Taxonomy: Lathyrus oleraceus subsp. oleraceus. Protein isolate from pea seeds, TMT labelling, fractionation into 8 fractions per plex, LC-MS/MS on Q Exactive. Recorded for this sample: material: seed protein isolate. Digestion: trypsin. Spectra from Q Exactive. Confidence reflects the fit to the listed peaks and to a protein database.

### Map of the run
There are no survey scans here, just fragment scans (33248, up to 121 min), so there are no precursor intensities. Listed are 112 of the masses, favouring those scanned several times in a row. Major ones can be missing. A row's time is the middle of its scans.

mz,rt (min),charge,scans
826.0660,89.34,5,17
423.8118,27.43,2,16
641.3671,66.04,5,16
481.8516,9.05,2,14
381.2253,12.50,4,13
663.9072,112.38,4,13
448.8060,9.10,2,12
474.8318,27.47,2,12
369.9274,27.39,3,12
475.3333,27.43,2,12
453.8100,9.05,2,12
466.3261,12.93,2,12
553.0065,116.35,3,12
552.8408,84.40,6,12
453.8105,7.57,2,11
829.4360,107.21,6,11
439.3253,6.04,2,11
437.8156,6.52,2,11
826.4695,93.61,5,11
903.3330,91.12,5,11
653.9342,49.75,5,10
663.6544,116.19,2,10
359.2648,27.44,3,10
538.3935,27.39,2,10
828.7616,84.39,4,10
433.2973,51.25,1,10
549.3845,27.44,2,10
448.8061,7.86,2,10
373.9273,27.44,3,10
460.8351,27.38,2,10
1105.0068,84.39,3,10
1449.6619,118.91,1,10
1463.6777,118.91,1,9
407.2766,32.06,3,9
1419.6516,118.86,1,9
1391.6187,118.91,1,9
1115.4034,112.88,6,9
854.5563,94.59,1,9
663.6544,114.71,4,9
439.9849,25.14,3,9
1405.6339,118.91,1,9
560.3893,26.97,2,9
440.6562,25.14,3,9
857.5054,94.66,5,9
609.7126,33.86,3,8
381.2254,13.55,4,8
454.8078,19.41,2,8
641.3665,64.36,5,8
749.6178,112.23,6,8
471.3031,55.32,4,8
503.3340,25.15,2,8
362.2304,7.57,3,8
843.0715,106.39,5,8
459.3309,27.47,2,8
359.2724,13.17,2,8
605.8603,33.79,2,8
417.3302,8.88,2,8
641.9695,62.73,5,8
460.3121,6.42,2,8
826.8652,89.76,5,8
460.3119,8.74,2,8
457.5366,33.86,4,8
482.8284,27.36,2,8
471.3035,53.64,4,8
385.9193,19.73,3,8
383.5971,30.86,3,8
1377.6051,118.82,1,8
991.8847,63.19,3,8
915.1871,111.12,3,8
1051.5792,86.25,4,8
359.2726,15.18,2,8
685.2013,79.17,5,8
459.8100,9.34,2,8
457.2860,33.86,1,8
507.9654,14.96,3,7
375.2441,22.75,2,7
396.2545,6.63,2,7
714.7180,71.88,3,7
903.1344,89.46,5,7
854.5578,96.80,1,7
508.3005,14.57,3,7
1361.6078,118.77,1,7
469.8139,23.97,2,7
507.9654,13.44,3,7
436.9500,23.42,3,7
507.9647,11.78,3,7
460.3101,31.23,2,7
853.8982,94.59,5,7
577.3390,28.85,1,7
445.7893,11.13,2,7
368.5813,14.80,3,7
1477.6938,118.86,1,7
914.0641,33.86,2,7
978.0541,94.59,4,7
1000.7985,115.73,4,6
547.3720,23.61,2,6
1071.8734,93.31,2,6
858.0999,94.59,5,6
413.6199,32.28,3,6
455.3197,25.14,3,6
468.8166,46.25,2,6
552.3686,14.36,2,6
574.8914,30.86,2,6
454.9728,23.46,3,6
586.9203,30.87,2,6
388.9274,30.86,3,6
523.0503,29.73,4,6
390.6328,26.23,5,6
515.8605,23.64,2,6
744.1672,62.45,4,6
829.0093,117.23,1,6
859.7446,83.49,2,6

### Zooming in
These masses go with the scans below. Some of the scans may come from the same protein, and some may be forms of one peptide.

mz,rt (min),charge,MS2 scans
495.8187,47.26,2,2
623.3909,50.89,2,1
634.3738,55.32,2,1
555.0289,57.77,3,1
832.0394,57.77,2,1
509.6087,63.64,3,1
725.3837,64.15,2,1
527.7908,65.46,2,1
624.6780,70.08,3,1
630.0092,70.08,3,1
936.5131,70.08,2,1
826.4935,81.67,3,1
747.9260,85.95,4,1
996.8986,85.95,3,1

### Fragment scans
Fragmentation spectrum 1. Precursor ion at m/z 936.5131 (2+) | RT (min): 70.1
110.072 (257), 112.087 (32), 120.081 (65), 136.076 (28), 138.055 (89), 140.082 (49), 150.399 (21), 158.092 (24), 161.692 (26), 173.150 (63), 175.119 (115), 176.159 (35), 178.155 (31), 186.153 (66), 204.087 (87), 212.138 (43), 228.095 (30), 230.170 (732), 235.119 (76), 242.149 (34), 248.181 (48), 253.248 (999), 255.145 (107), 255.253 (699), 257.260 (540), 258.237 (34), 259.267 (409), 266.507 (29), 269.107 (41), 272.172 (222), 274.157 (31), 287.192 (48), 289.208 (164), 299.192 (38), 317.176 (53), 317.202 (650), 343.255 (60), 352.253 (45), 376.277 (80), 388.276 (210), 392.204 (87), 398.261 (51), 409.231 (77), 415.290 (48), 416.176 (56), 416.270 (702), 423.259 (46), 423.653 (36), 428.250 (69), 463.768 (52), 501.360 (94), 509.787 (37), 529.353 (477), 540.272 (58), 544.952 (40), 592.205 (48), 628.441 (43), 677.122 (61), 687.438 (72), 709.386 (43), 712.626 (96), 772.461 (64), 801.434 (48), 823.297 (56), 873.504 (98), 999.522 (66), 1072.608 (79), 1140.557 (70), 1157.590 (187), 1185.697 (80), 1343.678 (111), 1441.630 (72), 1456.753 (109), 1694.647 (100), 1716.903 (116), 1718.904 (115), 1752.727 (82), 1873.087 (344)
Plausible peptides:
- (+229.16)-SVLWGTAQLFMHPR - almost certain
Labelled peaks: y1 +R 175.119, y2 +P 272.172, y3 +H 409.231, y4 +M 540.272, y8 999.522, y10 +GT 1157.590, y11 +W 1343.678, y12 +L 1456.753, b1 +(+229.16)-S 317.202, b2 +V 416.270, b3 +L 529.353, b5 +WG 772.461, b6 +T 873.504, b8 +AQ 1072.608, y1-NH3 158.092, y2-NH3 255.145, y3-NH3 392.204, y10-NH3 1140.557, b2-H2O 398.261, a1 289.208, a2 388.276, a3 501.360, int. HP 235.119, int. QL 242.149, int. MH 269.107, int. FMH 416.176, immonium H 110.072, immonium R-NH3 112.087, immonium F 120.081, intact tag 230.170

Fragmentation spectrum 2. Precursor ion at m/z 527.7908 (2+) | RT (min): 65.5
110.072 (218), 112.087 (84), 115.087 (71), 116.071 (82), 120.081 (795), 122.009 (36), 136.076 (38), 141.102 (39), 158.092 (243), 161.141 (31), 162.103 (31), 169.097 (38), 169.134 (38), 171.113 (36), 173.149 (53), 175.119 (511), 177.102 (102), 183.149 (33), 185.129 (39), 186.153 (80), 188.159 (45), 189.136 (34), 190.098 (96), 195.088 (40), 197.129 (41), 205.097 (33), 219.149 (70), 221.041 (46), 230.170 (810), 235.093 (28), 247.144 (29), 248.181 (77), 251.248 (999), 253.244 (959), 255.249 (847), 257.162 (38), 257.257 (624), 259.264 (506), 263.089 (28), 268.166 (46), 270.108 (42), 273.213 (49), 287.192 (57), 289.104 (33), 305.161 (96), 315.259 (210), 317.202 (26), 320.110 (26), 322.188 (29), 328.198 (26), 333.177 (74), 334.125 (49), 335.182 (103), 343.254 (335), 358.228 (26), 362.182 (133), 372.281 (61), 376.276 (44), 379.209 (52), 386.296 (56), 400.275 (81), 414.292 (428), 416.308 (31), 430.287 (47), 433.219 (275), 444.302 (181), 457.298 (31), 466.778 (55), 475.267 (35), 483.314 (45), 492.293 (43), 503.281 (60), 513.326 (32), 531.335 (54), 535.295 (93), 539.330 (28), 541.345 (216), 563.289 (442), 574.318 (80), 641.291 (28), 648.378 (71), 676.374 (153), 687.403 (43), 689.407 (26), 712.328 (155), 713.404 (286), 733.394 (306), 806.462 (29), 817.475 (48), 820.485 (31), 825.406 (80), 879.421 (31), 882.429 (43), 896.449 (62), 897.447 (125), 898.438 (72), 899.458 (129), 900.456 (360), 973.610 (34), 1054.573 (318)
Plausible peptides:
- [+229.1629]-LAC[+45.9877]LGFR - highly likely
Labelled peaks: y1 +R 175.119, y2 +F 322.188, y3 +G 379.209, y4 +L 492.293, y5 +C[+45.9877] 641.291, y6 +A 712.328, b1 +[+229.1629]-L 343.254, b2 +A 414.292, b3 +C[+45.9877] 563.289, b4 +L 676.374, b5 +G 733.394, y1-NH3 158.092, y2-NH3 305.161, y3-NH3 362.182, y4-NH3 475.267, a1 315.259, a2 386.296, a3 535.295, a4 648.378, p 1054.573, int. C[+45.9877]LG 320.110, int. AC[+45.9877]L 334.125, immonium R-NH3 112.087, immonium F 120.081, intact tag 230.170

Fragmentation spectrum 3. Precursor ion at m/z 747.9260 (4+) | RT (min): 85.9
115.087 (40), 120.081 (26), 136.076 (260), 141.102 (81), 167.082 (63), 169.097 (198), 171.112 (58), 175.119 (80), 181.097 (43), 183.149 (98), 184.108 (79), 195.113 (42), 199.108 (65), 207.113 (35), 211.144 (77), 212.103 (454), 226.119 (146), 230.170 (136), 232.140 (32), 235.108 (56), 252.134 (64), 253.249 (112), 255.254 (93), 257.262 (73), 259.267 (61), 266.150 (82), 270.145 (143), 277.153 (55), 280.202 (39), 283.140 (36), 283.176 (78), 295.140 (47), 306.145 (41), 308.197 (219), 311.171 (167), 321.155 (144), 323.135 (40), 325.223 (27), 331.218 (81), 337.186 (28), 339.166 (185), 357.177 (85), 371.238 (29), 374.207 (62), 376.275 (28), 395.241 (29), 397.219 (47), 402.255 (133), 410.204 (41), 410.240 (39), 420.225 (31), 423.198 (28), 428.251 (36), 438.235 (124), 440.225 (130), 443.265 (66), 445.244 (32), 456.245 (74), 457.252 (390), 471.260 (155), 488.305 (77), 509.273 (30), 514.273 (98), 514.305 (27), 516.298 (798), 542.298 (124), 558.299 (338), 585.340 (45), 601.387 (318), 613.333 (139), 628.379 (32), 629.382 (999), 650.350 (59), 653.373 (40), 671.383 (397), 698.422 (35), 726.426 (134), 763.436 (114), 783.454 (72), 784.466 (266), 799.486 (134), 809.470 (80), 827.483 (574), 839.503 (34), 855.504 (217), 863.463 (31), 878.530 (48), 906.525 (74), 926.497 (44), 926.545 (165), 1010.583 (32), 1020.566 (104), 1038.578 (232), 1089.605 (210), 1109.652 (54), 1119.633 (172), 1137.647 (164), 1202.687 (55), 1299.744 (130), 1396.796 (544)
Plausible peptides:
- (+229.16)-TANLPTPNVPATSVPPIYAALLTPQGR - almost certain
Labelled peaks: y1 +R 175.119, y2 +G 232.140, y4 +PQ 457.252, y5 +T 558.299, y6 +L 671.383, y7 +L 784.466, y8 +A 855.504, y9 +A 926.545, y10 +Y 1089.605, y11 +I 1202.687, y12 +P 1299.744, y13 +P 1396.796, b1 +(+229.16)-T 331.218, b2 +A 402.255, b3 +N 516.298, b4 +L 629.382, b6 +PT 827.483, b8 +PN 1038.578, b9 +V 1137.647, y4-NH3 440.225, y6-H2O 653.373, b6-H2O 809.470, b7-H2O 906.525, b8-H2O 1020.566, b9-H2O 1119.633, a3 488.305, a4 601.387, a6 799.486, a8 1010.583, a9 1109.652, int. PA-CO 141.102, int. PA 169.097, int. PT-CO 171.112, int. PT-H2O 181.097, int. LP-CO 183.149, int. PN-CO 184.108, int. PP 195.113, int. PT 199.108, int. YA-CO 207.113, int. LP 211.144, int. PN 212.103, int. PQ 226.119, int. YA 235.108, int. PAT-H2O 252.134, int. PAT 270.145, int. IY 277.153, int. PQG 283.140, int. YAA 306.145, int. PPI 308.197, int. PNV 311.171, int. PATS 357.177, int. PIY 374.207, int. PTPN 410.204, int. PIYA 445.244, int. PATSV 456.245, int. PPIY 471.260, int. PTPNV 509.273, int. PPIYA 542.298, int. PPIYAA 613.333, immonium Y 136.076, intact tag 230.170

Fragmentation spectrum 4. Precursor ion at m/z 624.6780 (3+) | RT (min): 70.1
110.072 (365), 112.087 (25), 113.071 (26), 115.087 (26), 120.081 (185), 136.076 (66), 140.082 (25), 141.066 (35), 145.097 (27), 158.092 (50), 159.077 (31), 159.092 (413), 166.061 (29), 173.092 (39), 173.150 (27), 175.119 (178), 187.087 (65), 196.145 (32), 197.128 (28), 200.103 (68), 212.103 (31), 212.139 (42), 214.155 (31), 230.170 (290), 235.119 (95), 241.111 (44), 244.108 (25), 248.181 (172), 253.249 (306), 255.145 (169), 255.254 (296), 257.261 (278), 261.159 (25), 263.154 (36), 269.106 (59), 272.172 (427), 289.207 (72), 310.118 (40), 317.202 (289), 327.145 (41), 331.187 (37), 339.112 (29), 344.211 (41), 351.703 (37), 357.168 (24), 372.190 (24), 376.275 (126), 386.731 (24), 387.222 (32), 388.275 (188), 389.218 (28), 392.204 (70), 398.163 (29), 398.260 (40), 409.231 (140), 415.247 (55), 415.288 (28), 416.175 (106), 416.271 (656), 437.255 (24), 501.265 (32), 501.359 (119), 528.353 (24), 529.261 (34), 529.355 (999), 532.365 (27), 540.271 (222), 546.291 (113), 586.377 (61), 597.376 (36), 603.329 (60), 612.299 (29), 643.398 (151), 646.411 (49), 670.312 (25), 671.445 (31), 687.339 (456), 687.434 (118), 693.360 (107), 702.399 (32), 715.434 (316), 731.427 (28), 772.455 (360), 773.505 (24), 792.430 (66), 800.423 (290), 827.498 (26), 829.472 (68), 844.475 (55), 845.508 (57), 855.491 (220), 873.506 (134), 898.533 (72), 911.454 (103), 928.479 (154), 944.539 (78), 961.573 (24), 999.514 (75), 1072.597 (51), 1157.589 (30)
Same neutral mass as scan 1, in a different charge state and at about the same time. Recurring here: that scan's b6, b8, y1, y2, y3, y4, y8 and y10.
Plausible peptides:
- (+229.16)-SVLWGTAQLFMHPR - almost certain
Labelled peaks: y1 +R 175.119, y2 +P 272.172, y3 +H 409.231, y4 +M 540.271, y5 +F 687.339, y6 +L 800.423, y7 +Q 928.479, y8 +A 999.514, y10 +GT 1157.589, b1 +(+229.16)-S 317.202, b2 +V 416.271, b3 +L 529.355, b4 +W 715.434, b5 +G 772.455, b6 +T 873.506, b7 +A 944.539, b8 +Q 1072.597, y1-NH3 158.092, y2-NH3 255.145, y3-NH3 392.204, y5-NH3 670.312, y7-NH3 911.454, b2-H2O 398.260, b6-H2O 855.491, a1 289.207, a2 388.275, a3 501.359, a6 845.508, int. GT-H2O 141.066, int. TA-CO 145.097, int. GT 159.077, int. TA 173.092, int. AQ 200.103, int. HP 235.119, int. MH-CO 241.111, int. WG 244.108, int. LF 261.159, int. MH 269.106, int. QLF 389.218, int. FMH 416.175, int. LFMH 529.261, immonium H 110.072, immonium R-NH3 112.087, immonium F 120.081, immonium W 159.092, intact tag 230.170

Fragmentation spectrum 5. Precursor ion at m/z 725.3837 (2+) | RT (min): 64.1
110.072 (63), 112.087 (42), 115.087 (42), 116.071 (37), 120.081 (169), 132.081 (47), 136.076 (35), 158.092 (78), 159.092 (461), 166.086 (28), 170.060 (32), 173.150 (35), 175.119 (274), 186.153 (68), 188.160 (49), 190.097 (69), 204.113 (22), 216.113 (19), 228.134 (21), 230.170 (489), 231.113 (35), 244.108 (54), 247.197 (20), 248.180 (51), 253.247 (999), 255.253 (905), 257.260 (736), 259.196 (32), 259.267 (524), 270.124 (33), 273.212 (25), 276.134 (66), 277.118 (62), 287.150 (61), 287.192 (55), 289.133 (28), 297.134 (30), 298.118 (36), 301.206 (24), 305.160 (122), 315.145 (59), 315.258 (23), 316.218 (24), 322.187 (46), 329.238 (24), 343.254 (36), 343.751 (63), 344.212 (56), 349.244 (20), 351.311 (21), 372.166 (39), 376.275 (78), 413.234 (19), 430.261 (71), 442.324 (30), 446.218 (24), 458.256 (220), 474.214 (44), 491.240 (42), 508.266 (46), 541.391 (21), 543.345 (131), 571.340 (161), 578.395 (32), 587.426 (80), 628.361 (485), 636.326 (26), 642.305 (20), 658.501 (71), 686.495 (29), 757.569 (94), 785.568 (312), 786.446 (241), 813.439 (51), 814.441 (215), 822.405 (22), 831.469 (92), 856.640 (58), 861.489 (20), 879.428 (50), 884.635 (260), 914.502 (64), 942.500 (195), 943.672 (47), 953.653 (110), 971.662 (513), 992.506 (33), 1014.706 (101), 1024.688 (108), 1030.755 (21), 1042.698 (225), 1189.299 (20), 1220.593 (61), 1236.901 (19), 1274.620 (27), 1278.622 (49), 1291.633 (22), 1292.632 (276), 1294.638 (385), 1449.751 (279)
Plausible peptides:
- (+229.16)-GGNLGWQWFR - almost certain
Labelled peaks: y1 +R 175.119, y2 +F 322.187, y3 +W 508.266, y4 +Q 636.326, y5 +W 822.405, y6 +G 879.428, y7 +L 992.506, b1 +(+229.16)-G 287.192, b2 +G 344.212, b3 +N 458.256, b4 +L 571.340, b5 +G 628.361, b6 +W 814.441, b7 +Q 942.500, y1-NH3 158.092, y2-NH3 305.160, y3-NH3 491.240, a1 259.196, a2 316.218, a3 430.261, a4 543.345, a6 786.446, a7 914.502, p 1449.751, int. GWQ 372.166, immonium R-NH3 112.087, immonium F 120.081, immonium W 159.092, intact tag 230.170

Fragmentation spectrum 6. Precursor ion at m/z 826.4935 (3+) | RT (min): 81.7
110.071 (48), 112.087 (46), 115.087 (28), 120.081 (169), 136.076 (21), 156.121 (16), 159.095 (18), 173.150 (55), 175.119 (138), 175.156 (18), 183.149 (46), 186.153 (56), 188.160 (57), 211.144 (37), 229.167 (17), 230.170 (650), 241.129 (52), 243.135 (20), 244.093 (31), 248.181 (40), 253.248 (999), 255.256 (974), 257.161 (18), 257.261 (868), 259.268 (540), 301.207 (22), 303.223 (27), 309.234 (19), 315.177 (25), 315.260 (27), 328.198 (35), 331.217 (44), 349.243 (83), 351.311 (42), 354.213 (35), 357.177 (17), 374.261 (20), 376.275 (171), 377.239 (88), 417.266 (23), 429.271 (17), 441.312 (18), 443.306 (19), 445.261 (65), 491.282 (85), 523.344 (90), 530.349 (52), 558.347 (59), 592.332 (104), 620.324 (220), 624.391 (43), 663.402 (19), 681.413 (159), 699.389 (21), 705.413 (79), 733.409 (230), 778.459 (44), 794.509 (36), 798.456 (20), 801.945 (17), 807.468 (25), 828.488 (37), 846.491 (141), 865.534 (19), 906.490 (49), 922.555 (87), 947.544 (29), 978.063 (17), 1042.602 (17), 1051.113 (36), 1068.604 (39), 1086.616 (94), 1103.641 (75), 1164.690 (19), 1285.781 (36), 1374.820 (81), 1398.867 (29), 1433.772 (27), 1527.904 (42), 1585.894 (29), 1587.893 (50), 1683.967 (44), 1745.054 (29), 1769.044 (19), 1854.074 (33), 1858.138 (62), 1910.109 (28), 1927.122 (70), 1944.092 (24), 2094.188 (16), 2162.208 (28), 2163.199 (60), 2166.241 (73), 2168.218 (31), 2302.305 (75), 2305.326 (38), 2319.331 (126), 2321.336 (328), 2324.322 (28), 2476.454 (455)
Plausible peptides:
- (+229.16)-FNEIITRPLLEGALGTFK(+229.16) - almost certain
Labelled peaks: y1 +K(+229.16) 376.275, y2 +F 523.344, y3 +T 624.391, y4 +G 681.413, y6 +AL 865.534, y7 +G 922.555, y9 +LE 1164.690, y11 +PL 1374.820, y14 +ITR 1745.054, y15 +I 1858.138, y17^2+ +NE 1051.113, b1 +(+229.16)-F 377.239, b2 +N 491.282, b3 +E 620.324, b4 +I 733.409, b5 +I 846.491, b6 +T 947.544, b7 +R 1103.641, b11^2+ 778.459, b13 +GA 1683.967, b15 +LG 1854.074, b16^2+ +T 978.063, y4-H2O 663.402, b5-H2O 828.488, b7-NH3 1086.616, b12-NH3^2+ 798.456, a1 349.243, a3 592.332, a4 705.413, int. NEI 357.177, immonium R-NH3 112.087, immonium F 120.081, intact tag 230.170

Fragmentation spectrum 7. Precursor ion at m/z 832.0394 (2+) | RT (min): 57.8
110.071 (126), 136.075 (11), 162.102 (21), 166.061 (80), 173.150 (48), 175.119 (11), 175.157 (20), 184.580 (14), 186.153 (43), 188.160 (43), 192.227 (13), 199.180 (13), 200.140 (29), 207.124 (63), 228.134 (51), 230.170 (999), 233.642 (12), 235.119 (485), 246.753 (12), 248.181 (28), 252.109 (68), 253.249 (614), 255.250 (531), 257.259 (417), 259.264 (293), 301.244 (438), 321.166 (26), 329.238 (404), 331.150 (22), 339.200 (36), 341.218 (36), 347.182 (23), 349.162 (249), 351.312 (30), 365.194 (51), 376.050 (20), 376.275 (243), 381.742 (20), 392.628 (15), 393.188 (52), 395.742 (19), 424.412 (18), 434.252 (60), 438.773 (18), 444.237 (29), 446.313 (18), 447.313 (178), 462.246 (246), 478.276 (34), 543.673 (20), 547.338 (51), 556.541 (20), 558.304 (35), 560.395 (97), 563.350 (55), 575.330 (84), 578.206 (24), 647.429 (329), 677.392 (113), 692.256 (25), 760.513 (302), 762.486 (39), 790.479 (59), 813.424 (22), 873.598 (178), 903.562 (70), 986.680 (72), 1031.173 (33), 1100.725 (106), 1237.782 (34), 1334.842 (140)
Plausible peptides:
- (+229.16)-VPHNIIISLAK(+229.16) - almost certain
Labelled peaks: y1 +K(+229.16) 376.275, y2 +A 447.313, y3 +L 560.395, y4 +S 647.429, y5 +I 760.513, y6 +I 873.598, y7 +I 986.680, y8 +N 1100.725, y9 +H 1237.782, y10 +P 1334.842, b1 +(+229.16)-V 329.238, b3 +PH 563.350, b4 +N 677.392, b5 +I 790.479, b5^2+ 395.742, b6 +I 903.562, a1 301.244, a5 762.486, int. NII 341.218, int. PHN 349.162, int. HNI 365.194, int. PHNI 462.246, int. HNII 478.276, int. PHNII 575.330, immonium H 110.071, intact tag 230.170

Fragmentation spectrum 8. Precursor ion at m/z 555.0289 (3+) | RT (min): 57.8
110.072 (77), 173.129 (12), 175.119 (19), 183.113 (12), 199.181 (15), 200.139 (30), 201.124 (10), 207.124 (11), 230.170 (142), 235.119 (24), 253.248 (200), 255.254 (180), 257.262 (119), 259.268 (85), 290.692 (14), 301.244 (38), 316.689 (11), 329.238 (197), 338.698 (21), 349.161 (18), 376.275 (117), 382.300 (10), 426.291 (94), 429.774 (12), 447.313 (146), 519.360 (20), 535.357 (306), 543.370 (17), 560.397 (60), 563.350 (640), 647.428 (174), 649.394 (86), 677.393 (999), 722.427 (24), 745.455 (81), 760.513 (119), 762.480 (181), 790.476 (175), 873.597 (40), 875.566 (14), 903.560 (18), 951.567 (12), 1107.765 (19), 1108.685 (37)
The same neutral mass as scan 7, at another charge and at about the same time. Recurring here: that scan's b5, b6, y1, y2, y3, y4, y5 and y6.
Plausible peptides:
- (+229.16)-VPHNIIISLAK(+229.16) - almost certain
Labelled peaks: y1 +K(+229.16) 376.275, y2 +A 447.313, y3 +L 560.397, y4 +S 647.428, y5 +I 760.513, y6 +I 873.597, b1 +(+229.16)-V 329.238, b2 +P 426.291, b3 +H 563.350, b4 +N 677.393, b5 +I 790.476, b6 +I 903.560, y3-NH3 543.370, a1 301.244, a3 535.357, a4 649.394, a5 762.480, a6 875.566, int. IS-CO 173.129, int. IS-H2O 183.113, int. IS 201.124, int. PH-CO 207.124, int. PH 235.119, int. PHN 349.161, immonium H 110.072, intact tag 230.170

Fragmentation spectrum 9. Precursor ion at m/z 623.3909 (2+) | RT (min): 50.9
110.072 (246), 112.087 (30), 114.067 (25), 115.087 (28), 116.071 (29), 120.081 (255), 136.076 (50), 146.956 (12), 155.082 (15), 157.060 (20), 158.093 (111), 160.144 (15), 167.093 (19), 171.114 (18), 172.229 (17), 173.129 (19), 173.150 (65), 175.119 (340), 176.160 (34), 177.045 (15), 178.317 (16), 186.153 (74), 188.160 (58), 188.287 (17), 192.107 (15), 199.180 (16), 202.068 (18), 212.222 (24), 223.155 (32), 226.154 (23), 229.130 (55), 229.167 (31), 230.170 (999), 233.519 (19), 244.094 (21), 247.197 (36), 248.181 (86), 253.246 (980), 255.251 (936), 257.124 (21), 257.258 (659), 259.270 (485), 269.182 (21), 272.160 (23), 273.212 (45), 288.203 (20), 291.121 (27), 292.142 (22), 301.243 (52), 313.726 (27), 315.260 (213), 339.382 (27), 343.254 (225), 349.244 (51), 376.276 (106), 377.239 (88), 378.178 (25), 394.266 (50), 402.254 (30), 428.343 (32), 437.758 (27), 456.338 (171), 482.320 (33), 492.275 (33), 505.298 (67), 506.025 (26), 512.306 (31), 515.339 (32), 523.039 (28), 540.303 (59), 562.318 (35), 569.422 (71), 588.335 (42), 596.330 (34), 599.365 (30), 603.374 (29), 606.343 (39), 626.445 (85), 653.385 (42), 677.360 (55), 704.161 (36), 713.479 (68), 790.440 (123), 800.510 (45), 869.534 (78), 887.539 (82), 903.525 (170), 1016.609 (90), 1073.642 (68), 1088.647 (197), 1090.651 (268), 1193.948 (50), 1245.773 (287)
Plausible peptides:
- (+229.16)-IILGSSSIAR - almost certain
Labelled peaks: y1 +R 175.119, y7 677.360, y8 +L 790.440, y9 +I 903.525, b1 +(+229.16)-I 343.254, b2 +I 456.338, b3 +L 569.422, b4 +G 626.445, b5 +S 713.479, b6 +S 800.510, b7 +S 887.539, y1-NH3 158.093, y2-NH3 229.130, b7-H2O 869.534, a1 315.260, a2 428.343, p 1245.773, int. SIA 272.160, immonium R-NH3 112.087, intact tag 230.170

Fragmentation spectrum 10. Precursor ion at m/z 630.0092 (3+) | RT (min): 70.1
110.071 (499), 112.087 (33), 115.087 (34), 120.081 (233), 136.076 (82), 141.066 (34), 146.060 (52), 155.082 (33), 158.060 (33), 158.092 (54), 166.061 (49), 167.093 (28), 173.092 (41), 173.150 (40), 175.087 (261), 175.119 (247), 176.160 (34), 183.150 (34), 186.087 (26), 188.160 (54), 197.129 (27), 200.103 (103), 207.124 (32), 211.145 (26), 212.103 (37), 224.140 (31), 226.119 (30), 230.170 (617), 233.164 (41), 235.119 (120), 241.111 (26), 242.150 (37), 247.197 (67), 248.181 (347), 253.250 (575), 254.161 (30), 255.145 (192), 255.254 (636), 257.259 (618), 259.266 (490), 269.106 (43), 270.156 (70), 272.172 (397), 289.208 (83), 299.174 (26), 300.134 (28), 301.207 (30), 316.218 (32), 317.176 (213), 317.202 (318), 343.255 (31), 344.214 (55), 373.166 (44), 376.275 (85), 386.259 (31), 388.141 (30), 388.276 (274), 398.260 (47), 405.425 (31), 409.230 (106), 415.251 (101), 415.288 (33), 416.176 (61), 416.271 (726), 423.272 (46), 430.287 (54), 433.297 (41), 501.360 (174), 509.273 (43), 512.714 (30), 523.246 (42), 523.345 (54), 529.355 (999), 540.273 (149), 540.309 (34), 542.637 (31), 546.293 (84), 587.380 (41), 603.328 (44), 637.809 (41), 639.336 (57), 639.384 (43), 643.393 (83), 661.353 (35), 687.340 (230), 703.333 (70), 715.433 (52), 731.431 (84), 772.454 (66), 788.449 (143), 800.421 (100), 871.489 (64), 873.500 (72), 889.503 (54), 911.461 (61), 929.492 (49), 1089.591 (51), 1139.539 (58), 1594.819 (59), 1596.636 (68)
Compared with scan 4, the neutral mass is about 15.99 Da heavier. Shared peaks include scan 4's b2, b3, y1, y2, y3, y4, y5 and y6. Shifted by that mass: scan 4's b4 to 731.431, b5 to 788.449, b6 to 889.503.
Plausible peptides:
- (+229.16)-SVLW(+15.99)GTAQLFMHPR - almost certain
Labelled peaks: y1 +R 175.119, y2 +P 272.172, y3 +H 409.230, y4 +M 540.273, y5 +F 687.340, y6 +L 800.421, b1 +(+229.16)-S 317.202, b2 +V 416.271, b3 +L 529.355, b4 +W(+15.99) 731.431, b5 +G 788.449, b6 +T 889.503, y1-NH3 158.092, y2-H2O 254.161, y2-NH3 255.145, y4-NH3 523.246, y7-NH3 911.461, b2-H2O 398.260, b6-H2O 871.489, a1 289.208, a2 388.276, a3 501.360, int. TA-H2O 155.082, int. TA 173.092, int. AQ 200.103, int. HP-CO 207.124, int. HP 235.119, int. MH-CO 241.111, int. QL 242.150, int. MH 269.106, int. FMH 416.176, immonium H 110.071, immonium R-NH3 112.087, immonium F 120.081, intact tag 230.170

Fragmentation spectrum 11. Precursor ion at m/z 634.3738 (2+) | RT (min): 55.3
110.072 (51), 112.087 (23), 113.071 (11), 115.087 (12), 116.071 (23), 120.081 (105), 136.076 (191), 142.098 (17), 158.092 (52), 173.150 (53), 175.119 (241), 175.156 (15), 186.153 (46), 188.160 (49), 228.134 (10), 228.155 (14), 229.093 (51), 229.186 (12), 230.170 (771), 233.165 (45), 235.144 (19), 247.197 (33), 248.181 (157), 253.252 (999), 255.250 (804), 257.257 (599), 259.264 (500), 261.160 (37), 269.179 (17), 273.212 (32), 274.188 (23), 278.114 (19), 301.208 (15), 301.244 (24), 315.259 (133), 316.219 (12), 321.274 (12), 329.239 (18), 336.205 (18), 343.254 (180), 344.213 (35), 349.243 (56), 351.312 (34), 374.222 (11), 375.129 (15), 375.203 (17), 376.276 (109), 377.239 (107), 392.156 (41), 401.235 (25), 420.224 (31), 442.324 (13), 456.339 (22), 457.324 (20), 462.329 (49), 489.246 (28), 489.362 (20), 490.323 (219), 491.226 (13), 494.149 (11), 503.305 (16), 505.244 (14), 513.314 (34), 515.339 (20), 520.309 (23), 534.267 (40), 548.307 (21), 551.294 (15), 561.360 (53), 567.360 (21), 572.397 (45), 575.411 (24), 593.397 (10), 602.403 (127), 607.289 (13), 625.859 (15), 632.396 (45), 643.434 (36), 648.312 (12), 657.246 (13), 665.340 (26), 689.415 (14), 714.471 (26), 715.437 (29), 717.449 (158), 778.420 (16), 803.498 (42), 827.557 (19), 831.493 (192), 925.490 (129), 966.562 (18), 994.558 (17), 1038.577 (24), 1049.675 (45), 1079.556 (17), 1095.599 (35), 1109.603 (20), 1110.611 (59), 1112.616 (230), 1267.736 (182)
Plausible peptides:
- (+229.16)-IFINNYVR - almost certain
Labelled peaks: y1 +R 175.119, y2 +V 274.188, y4 +NY 551.294, y5 +N 665.340, y6 +I 778.420, y7 +F 925.490, b1 +(+229.16)-I 343.254, b2 +F 490.323, b4 +IN 717.449, b5 +N 831.493, b6 +Y 994.558, y1-NH3 158.092, y3-NH3 420.224, y4-NH3 534.267, y5-NH3 648.312, a1 315.259, a2 462.329, a3 575.411, a5 803.498, a6 966.562, p-NH3^2+ 625.859, p 1267.736, int. FIN 375.203, int. NNY 392.156, int. FINN 489.246, int. NNYV 491.226, int. INNY 505.244, immonium R-NH3 112.087, immonium F 120.081, immonium Y 136.076, intact tag 230.170

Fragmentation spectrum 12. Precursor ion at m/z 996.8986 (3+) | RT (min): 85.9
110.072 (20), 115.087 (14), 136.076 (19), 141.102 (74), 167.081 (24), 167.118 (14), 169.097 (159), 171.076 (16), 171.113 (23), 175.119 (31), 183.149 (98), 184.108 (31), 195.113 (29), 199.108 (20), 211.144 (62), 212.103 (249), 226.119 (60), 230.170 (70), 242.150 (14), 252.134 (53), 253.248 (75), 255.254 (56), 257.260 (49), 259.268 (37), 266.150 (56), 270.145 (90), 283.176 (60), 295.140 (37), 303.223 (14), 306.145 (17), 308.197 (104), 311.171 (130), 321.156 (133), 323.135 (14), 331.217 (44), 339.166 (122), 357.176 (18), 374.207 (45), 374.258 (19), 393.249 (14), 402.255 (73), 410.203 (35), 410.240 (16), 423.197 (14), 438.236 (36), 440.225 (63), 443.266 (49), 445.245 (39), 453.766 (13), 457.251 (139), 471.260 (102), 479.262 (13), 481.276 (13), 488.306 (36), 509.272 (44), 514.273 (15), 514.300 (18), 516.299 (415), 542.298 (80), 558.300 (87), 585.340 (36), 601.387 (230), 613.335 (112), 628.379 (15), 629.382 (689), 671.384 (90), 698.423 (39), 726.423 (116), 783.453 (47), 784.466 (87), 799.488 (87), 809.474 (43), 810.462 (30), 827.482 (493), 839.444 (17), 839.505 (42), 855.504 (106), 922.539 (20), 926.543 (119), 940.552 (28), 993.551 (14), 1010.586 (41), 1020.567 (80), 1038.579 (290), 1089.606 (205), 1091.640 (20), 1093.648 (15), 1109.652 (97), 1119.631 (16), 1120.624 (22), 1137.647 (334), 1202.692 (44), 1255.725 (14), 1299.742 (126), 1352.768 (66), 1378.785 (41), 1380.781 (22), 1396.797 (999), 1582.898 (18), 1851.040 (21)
Same neutral mass as scan 3, in a different charge state and at about the same time. The peaks in common include that scan's y6, y7, y8, y9, y10, y11, y12 and y13.
Plausible peptides:
- (+229.16)-TANLPTPNVPATSVPPIYAALLTPQGR - almost certain
Labelled peaks: y1 +R 175.119, y4 +PQG 457.251, y5 +T 558.300, y6 +L 671.384, y7 +L 784.466, y8 +A 855.504, y9 +A 926.543, y10 +Y 1089.606, y11 +I 1202.692, y12 +P 1299.742, y13 +P 1396.797, y15 +SV 1582.898, b1 +(+229.16)-T 331.217, b2 +A 402.255, b3 +N 516.299, b4 +L 629.382, b6 +PT 827.482, b8 +PN 1038.579, b9 +V 1137.647, y4-NH3 440.225, y13-H2O 1378.785, b6-H2O 809.474, b6-NH3 810.462, b8-H2O 1020.567, b9-H2O 1119.631, b9-NH3 1120.624, a1 303.223, a2 374.258, a3 488.306, a4 601.387, a6 799.488, a8 1010.586, a9 1109.652, int. PA-CO 141.102, int. PP-CO 167.118, int. PA 169.097, int. PT-CO 171.113, int. LP-CO 183.149, int. PN-CO 184.108, int. PP 195.113, int. PT 199.108, int. LP 211.144, int. PN 212.103, int. PQ 226.119, int. PAT-H2O 252.134, int. PAT 270.145, int. YAA 306.145, int. PPI 308.197, int. PNV 311.171, int. PATS 357.176, int. PIY 374.207, int. PTPN 410.203, int. PIYA 445.245, int. PPIY 471.260, int. PNVPA 479.262, int. PTPNV 509.272, int. PPIYA 542.298, int. PPIYAA 613.335, immonium Y 136.076, intact tag 230.170

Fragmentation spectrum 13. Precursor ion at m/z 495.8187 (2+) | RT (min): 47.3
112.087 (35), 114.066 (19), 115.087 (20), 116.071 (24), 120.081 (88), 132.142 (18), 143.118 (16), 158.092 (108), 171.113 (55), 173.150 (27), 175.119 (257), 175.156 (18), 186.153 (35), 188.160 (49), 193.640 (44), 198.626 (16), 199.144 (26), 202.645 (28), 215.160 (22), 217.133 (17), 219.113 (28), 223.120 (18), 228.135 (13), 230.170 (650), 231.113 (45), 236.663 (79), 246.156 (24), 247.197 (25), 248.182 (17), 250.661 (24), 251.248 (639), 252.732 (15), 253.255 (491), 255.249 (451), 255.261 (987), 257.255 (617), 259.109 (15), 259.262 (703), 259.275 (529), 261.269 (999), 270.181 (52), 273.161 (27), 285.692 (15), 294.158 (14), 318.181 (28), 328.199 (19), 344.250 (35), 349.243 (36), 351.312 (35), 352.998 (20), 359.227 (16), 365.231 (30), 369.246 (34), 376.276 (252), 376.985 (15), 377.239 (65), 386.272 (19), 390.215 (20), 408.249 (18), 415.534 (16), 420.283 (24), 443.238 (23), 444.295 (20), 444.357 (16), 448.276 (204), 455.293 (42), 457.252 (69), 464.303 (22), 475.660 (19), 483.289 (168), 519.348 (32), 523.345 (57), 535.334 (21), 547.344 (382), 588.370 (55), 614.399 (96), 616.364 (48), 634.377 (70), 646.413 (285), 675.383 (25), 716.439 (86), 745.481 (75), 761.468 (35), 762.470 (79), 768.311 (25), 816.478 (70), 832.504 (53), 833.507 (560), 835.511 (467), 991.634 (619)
Plausible peptides:
- (+229.16)-FAVVVAR - highly likely
Labelled peaks: y1 +R 175.119, y2 +A 246.156, y4 +VV 444.295, y6 +AV 614.399, b1 +(+229.16)-F 377.239, b2 +A 448.276, b3 +V 547.344, b4 +V 646.413, b5 +V 745.481, y1-NH3 158.092, y3-NH3 328.199, a1 349.243, a2 420.283, a3 519.348, immonium R-NH3 112.087, immonium F 120.081, intact tag 230.170

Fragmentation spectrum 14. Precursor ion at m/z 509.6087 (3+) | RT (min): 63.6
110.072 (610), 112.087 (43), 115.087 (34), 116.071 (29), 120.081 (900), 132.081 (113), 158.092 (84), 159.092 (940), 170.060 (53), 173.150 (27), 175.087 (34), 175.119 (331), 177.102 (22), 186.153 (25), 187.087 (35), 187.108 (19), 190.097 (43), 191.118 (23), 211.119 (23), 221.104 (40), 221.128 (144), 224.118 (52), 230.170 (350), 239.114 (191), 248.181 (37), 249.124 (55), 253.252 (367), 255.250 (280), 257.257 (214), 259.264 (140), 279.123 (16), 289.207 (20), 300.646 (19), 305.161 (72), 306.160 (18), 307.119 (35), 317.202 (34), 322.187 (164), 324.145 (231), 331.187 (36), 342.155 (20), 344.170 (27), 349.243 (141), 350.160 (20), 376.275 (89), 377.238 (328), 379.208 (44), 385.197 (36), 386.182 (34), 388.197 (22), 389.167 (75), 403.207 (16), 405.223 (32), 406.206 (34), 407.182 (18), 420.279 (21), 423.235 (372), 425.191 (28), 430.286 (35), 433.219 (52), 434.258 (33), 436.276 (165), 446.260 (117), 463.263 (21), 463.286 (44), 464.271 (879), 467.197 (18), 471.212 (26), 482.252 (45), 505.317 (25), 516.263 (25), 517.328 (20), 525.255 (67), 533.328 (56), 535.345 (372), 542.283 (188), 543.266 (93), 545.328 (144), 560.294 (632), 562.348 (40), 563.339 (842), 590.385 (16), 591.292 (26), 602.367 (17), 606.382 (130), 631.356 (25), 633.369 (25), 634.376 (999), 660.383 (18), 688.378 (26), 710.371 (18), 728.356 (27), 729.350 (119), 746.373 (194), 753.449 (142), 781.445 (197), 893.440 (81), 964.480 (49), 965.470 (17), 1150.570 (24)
Plausible peptides:
- (+229.16)-FSVAFWHTFR - almost certain
Labelled peaks: y1 +R 175.119, y2 +F 322.187, y3 +T 423.235, y4 +H 560.294, y5 +W 746.373, y6 +F 893.440, y7 +A 964.480, y9 +SV 1150.570, b1 +(+229.16)-F 377.238, b2 +S 464.271, b3 +V 563.339, b4 +A 634.376, b5 +F 781.445, y1-NH3 158.092, y2-NH3 305.161, y3-H2O 405.223, y3-NH3 406.206, y4-H2O 542.283, y4-NH3 543.266, y5-H2O 728.356, y5-NH3 729.350, b2-H2O 446.260, b3-H2O 545.328, a1 349.243, a2 436.276, a3 535.345, a4 606.382, a5 753.449, int. SV 187.108, int. HT-CO 211.119, int. HT-H2O 221.104, int. TF-CO 221.128, int. HT 239.114, int. TF 249.124, int. WH 324.145, int. HTF 386.182, int. WHT-H2O 407.182, int. WHT 425.191, int. FWH 471.212, immonium H 110.072, immonium R-NH3 112.087, immonium F 120.081, immonium W 159.092, intact tag 230.170

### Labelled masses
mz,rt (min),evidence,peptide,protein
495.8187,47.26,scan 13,(+229.16)-FAVVVAR,"6,7-dimethyl-8-ribityllumazine synthase (A0A9D4WQC0)"
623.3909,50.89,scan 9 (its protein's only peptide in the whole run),(+229.16)-IILGSSSIAR,Maf-like protein DDB_G0281937 (A0A9D5A2E8) (rests on one peptide)
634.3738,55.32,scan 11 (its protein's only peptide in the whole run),(+229.16)-IFINNYVR,ER membrane protein complex subunit 1 (A0A9D4WM46) (rests on one peptide)
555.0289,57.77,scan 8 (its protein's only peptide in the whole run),(+229.16)-VPHNIIISLAK(+229.16),Water stress and hypersensitive response domain-containing protein (A0A9D4XWR6) (rests on one peptide)
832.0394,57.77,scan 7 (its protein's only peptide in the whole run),(+229.16)-VPHNIIISLAK(+229.16),Water stress and hypersensitive response domain-containing protein (A0A9D4XWR6) (rests on one peptide)
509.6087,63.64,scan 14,(+229.16)-FSVAFWHTFR,Xylose isomerase (A0A9D4XA28)
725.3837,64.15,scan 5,(+229.16)-GGNLGWQWFR,CAF17 C-terminal domain-containing protein (A0A9D5GW63)
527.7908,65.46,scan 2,[+229.1629]-LAC[+45.9877]LGFR,CAF17 C-terminal domain-containing protein (A0A9D5GW63)
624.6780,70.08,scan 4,(+229.16)-SVLWGTAQLFMHPR,Xylose isomerase (A0A9D4XA28)
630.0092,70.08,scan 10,(+229.16)-SVLW(+15.99)GTAQLFMHPR,Xylose isomerase (A0A9D4XA28)
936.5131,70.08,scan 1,(+229.16)-SVLWGTAQLFMHPR,Xylose isomerase (A0A9D4XA28)
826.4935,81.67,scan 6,(+229.16)-FNEIITRPLLEGALGTFK(+229.16),"6,7-dimethyl-8-ribityllumazine synthase (A0A9D4WQC0)"
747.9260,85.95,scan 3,(+229.16)-TANLPTPNVPATSVPPIYAALLTPQGR,CAF17 C-terminal domain-containing protein (A0A9D5GW63)
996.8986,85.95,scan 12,(+229.16)-TANLPTPNVPATSVPPIYAALLTPQGR,CAF17 C-terminal domain-containing protein (A0A9D5GW63)

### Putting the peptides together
- Scans 1, 4, 10 and 14: 2 peptides of Xylose isomerase (KIW84_040385, A0A9D4XA28). These scans cover residues 87-96 and 179-192 of its 479 residues.
- Scans 2, 3, 5 and 12: 3 peptides of CAF17 C-terminal domain-containing protein (KIW84_012080, A0A9D5GW63). These scans cover residues 69-95, 204-213 and 217-223 of its 398 residues.
- Scans 6 and 13: 2 peptides of 6,7-dimethyl-8-ribityllumazine synthase (KIW84_051891, A0A9D4WQC0). These scans cover residues 88-112 of its 228 residues.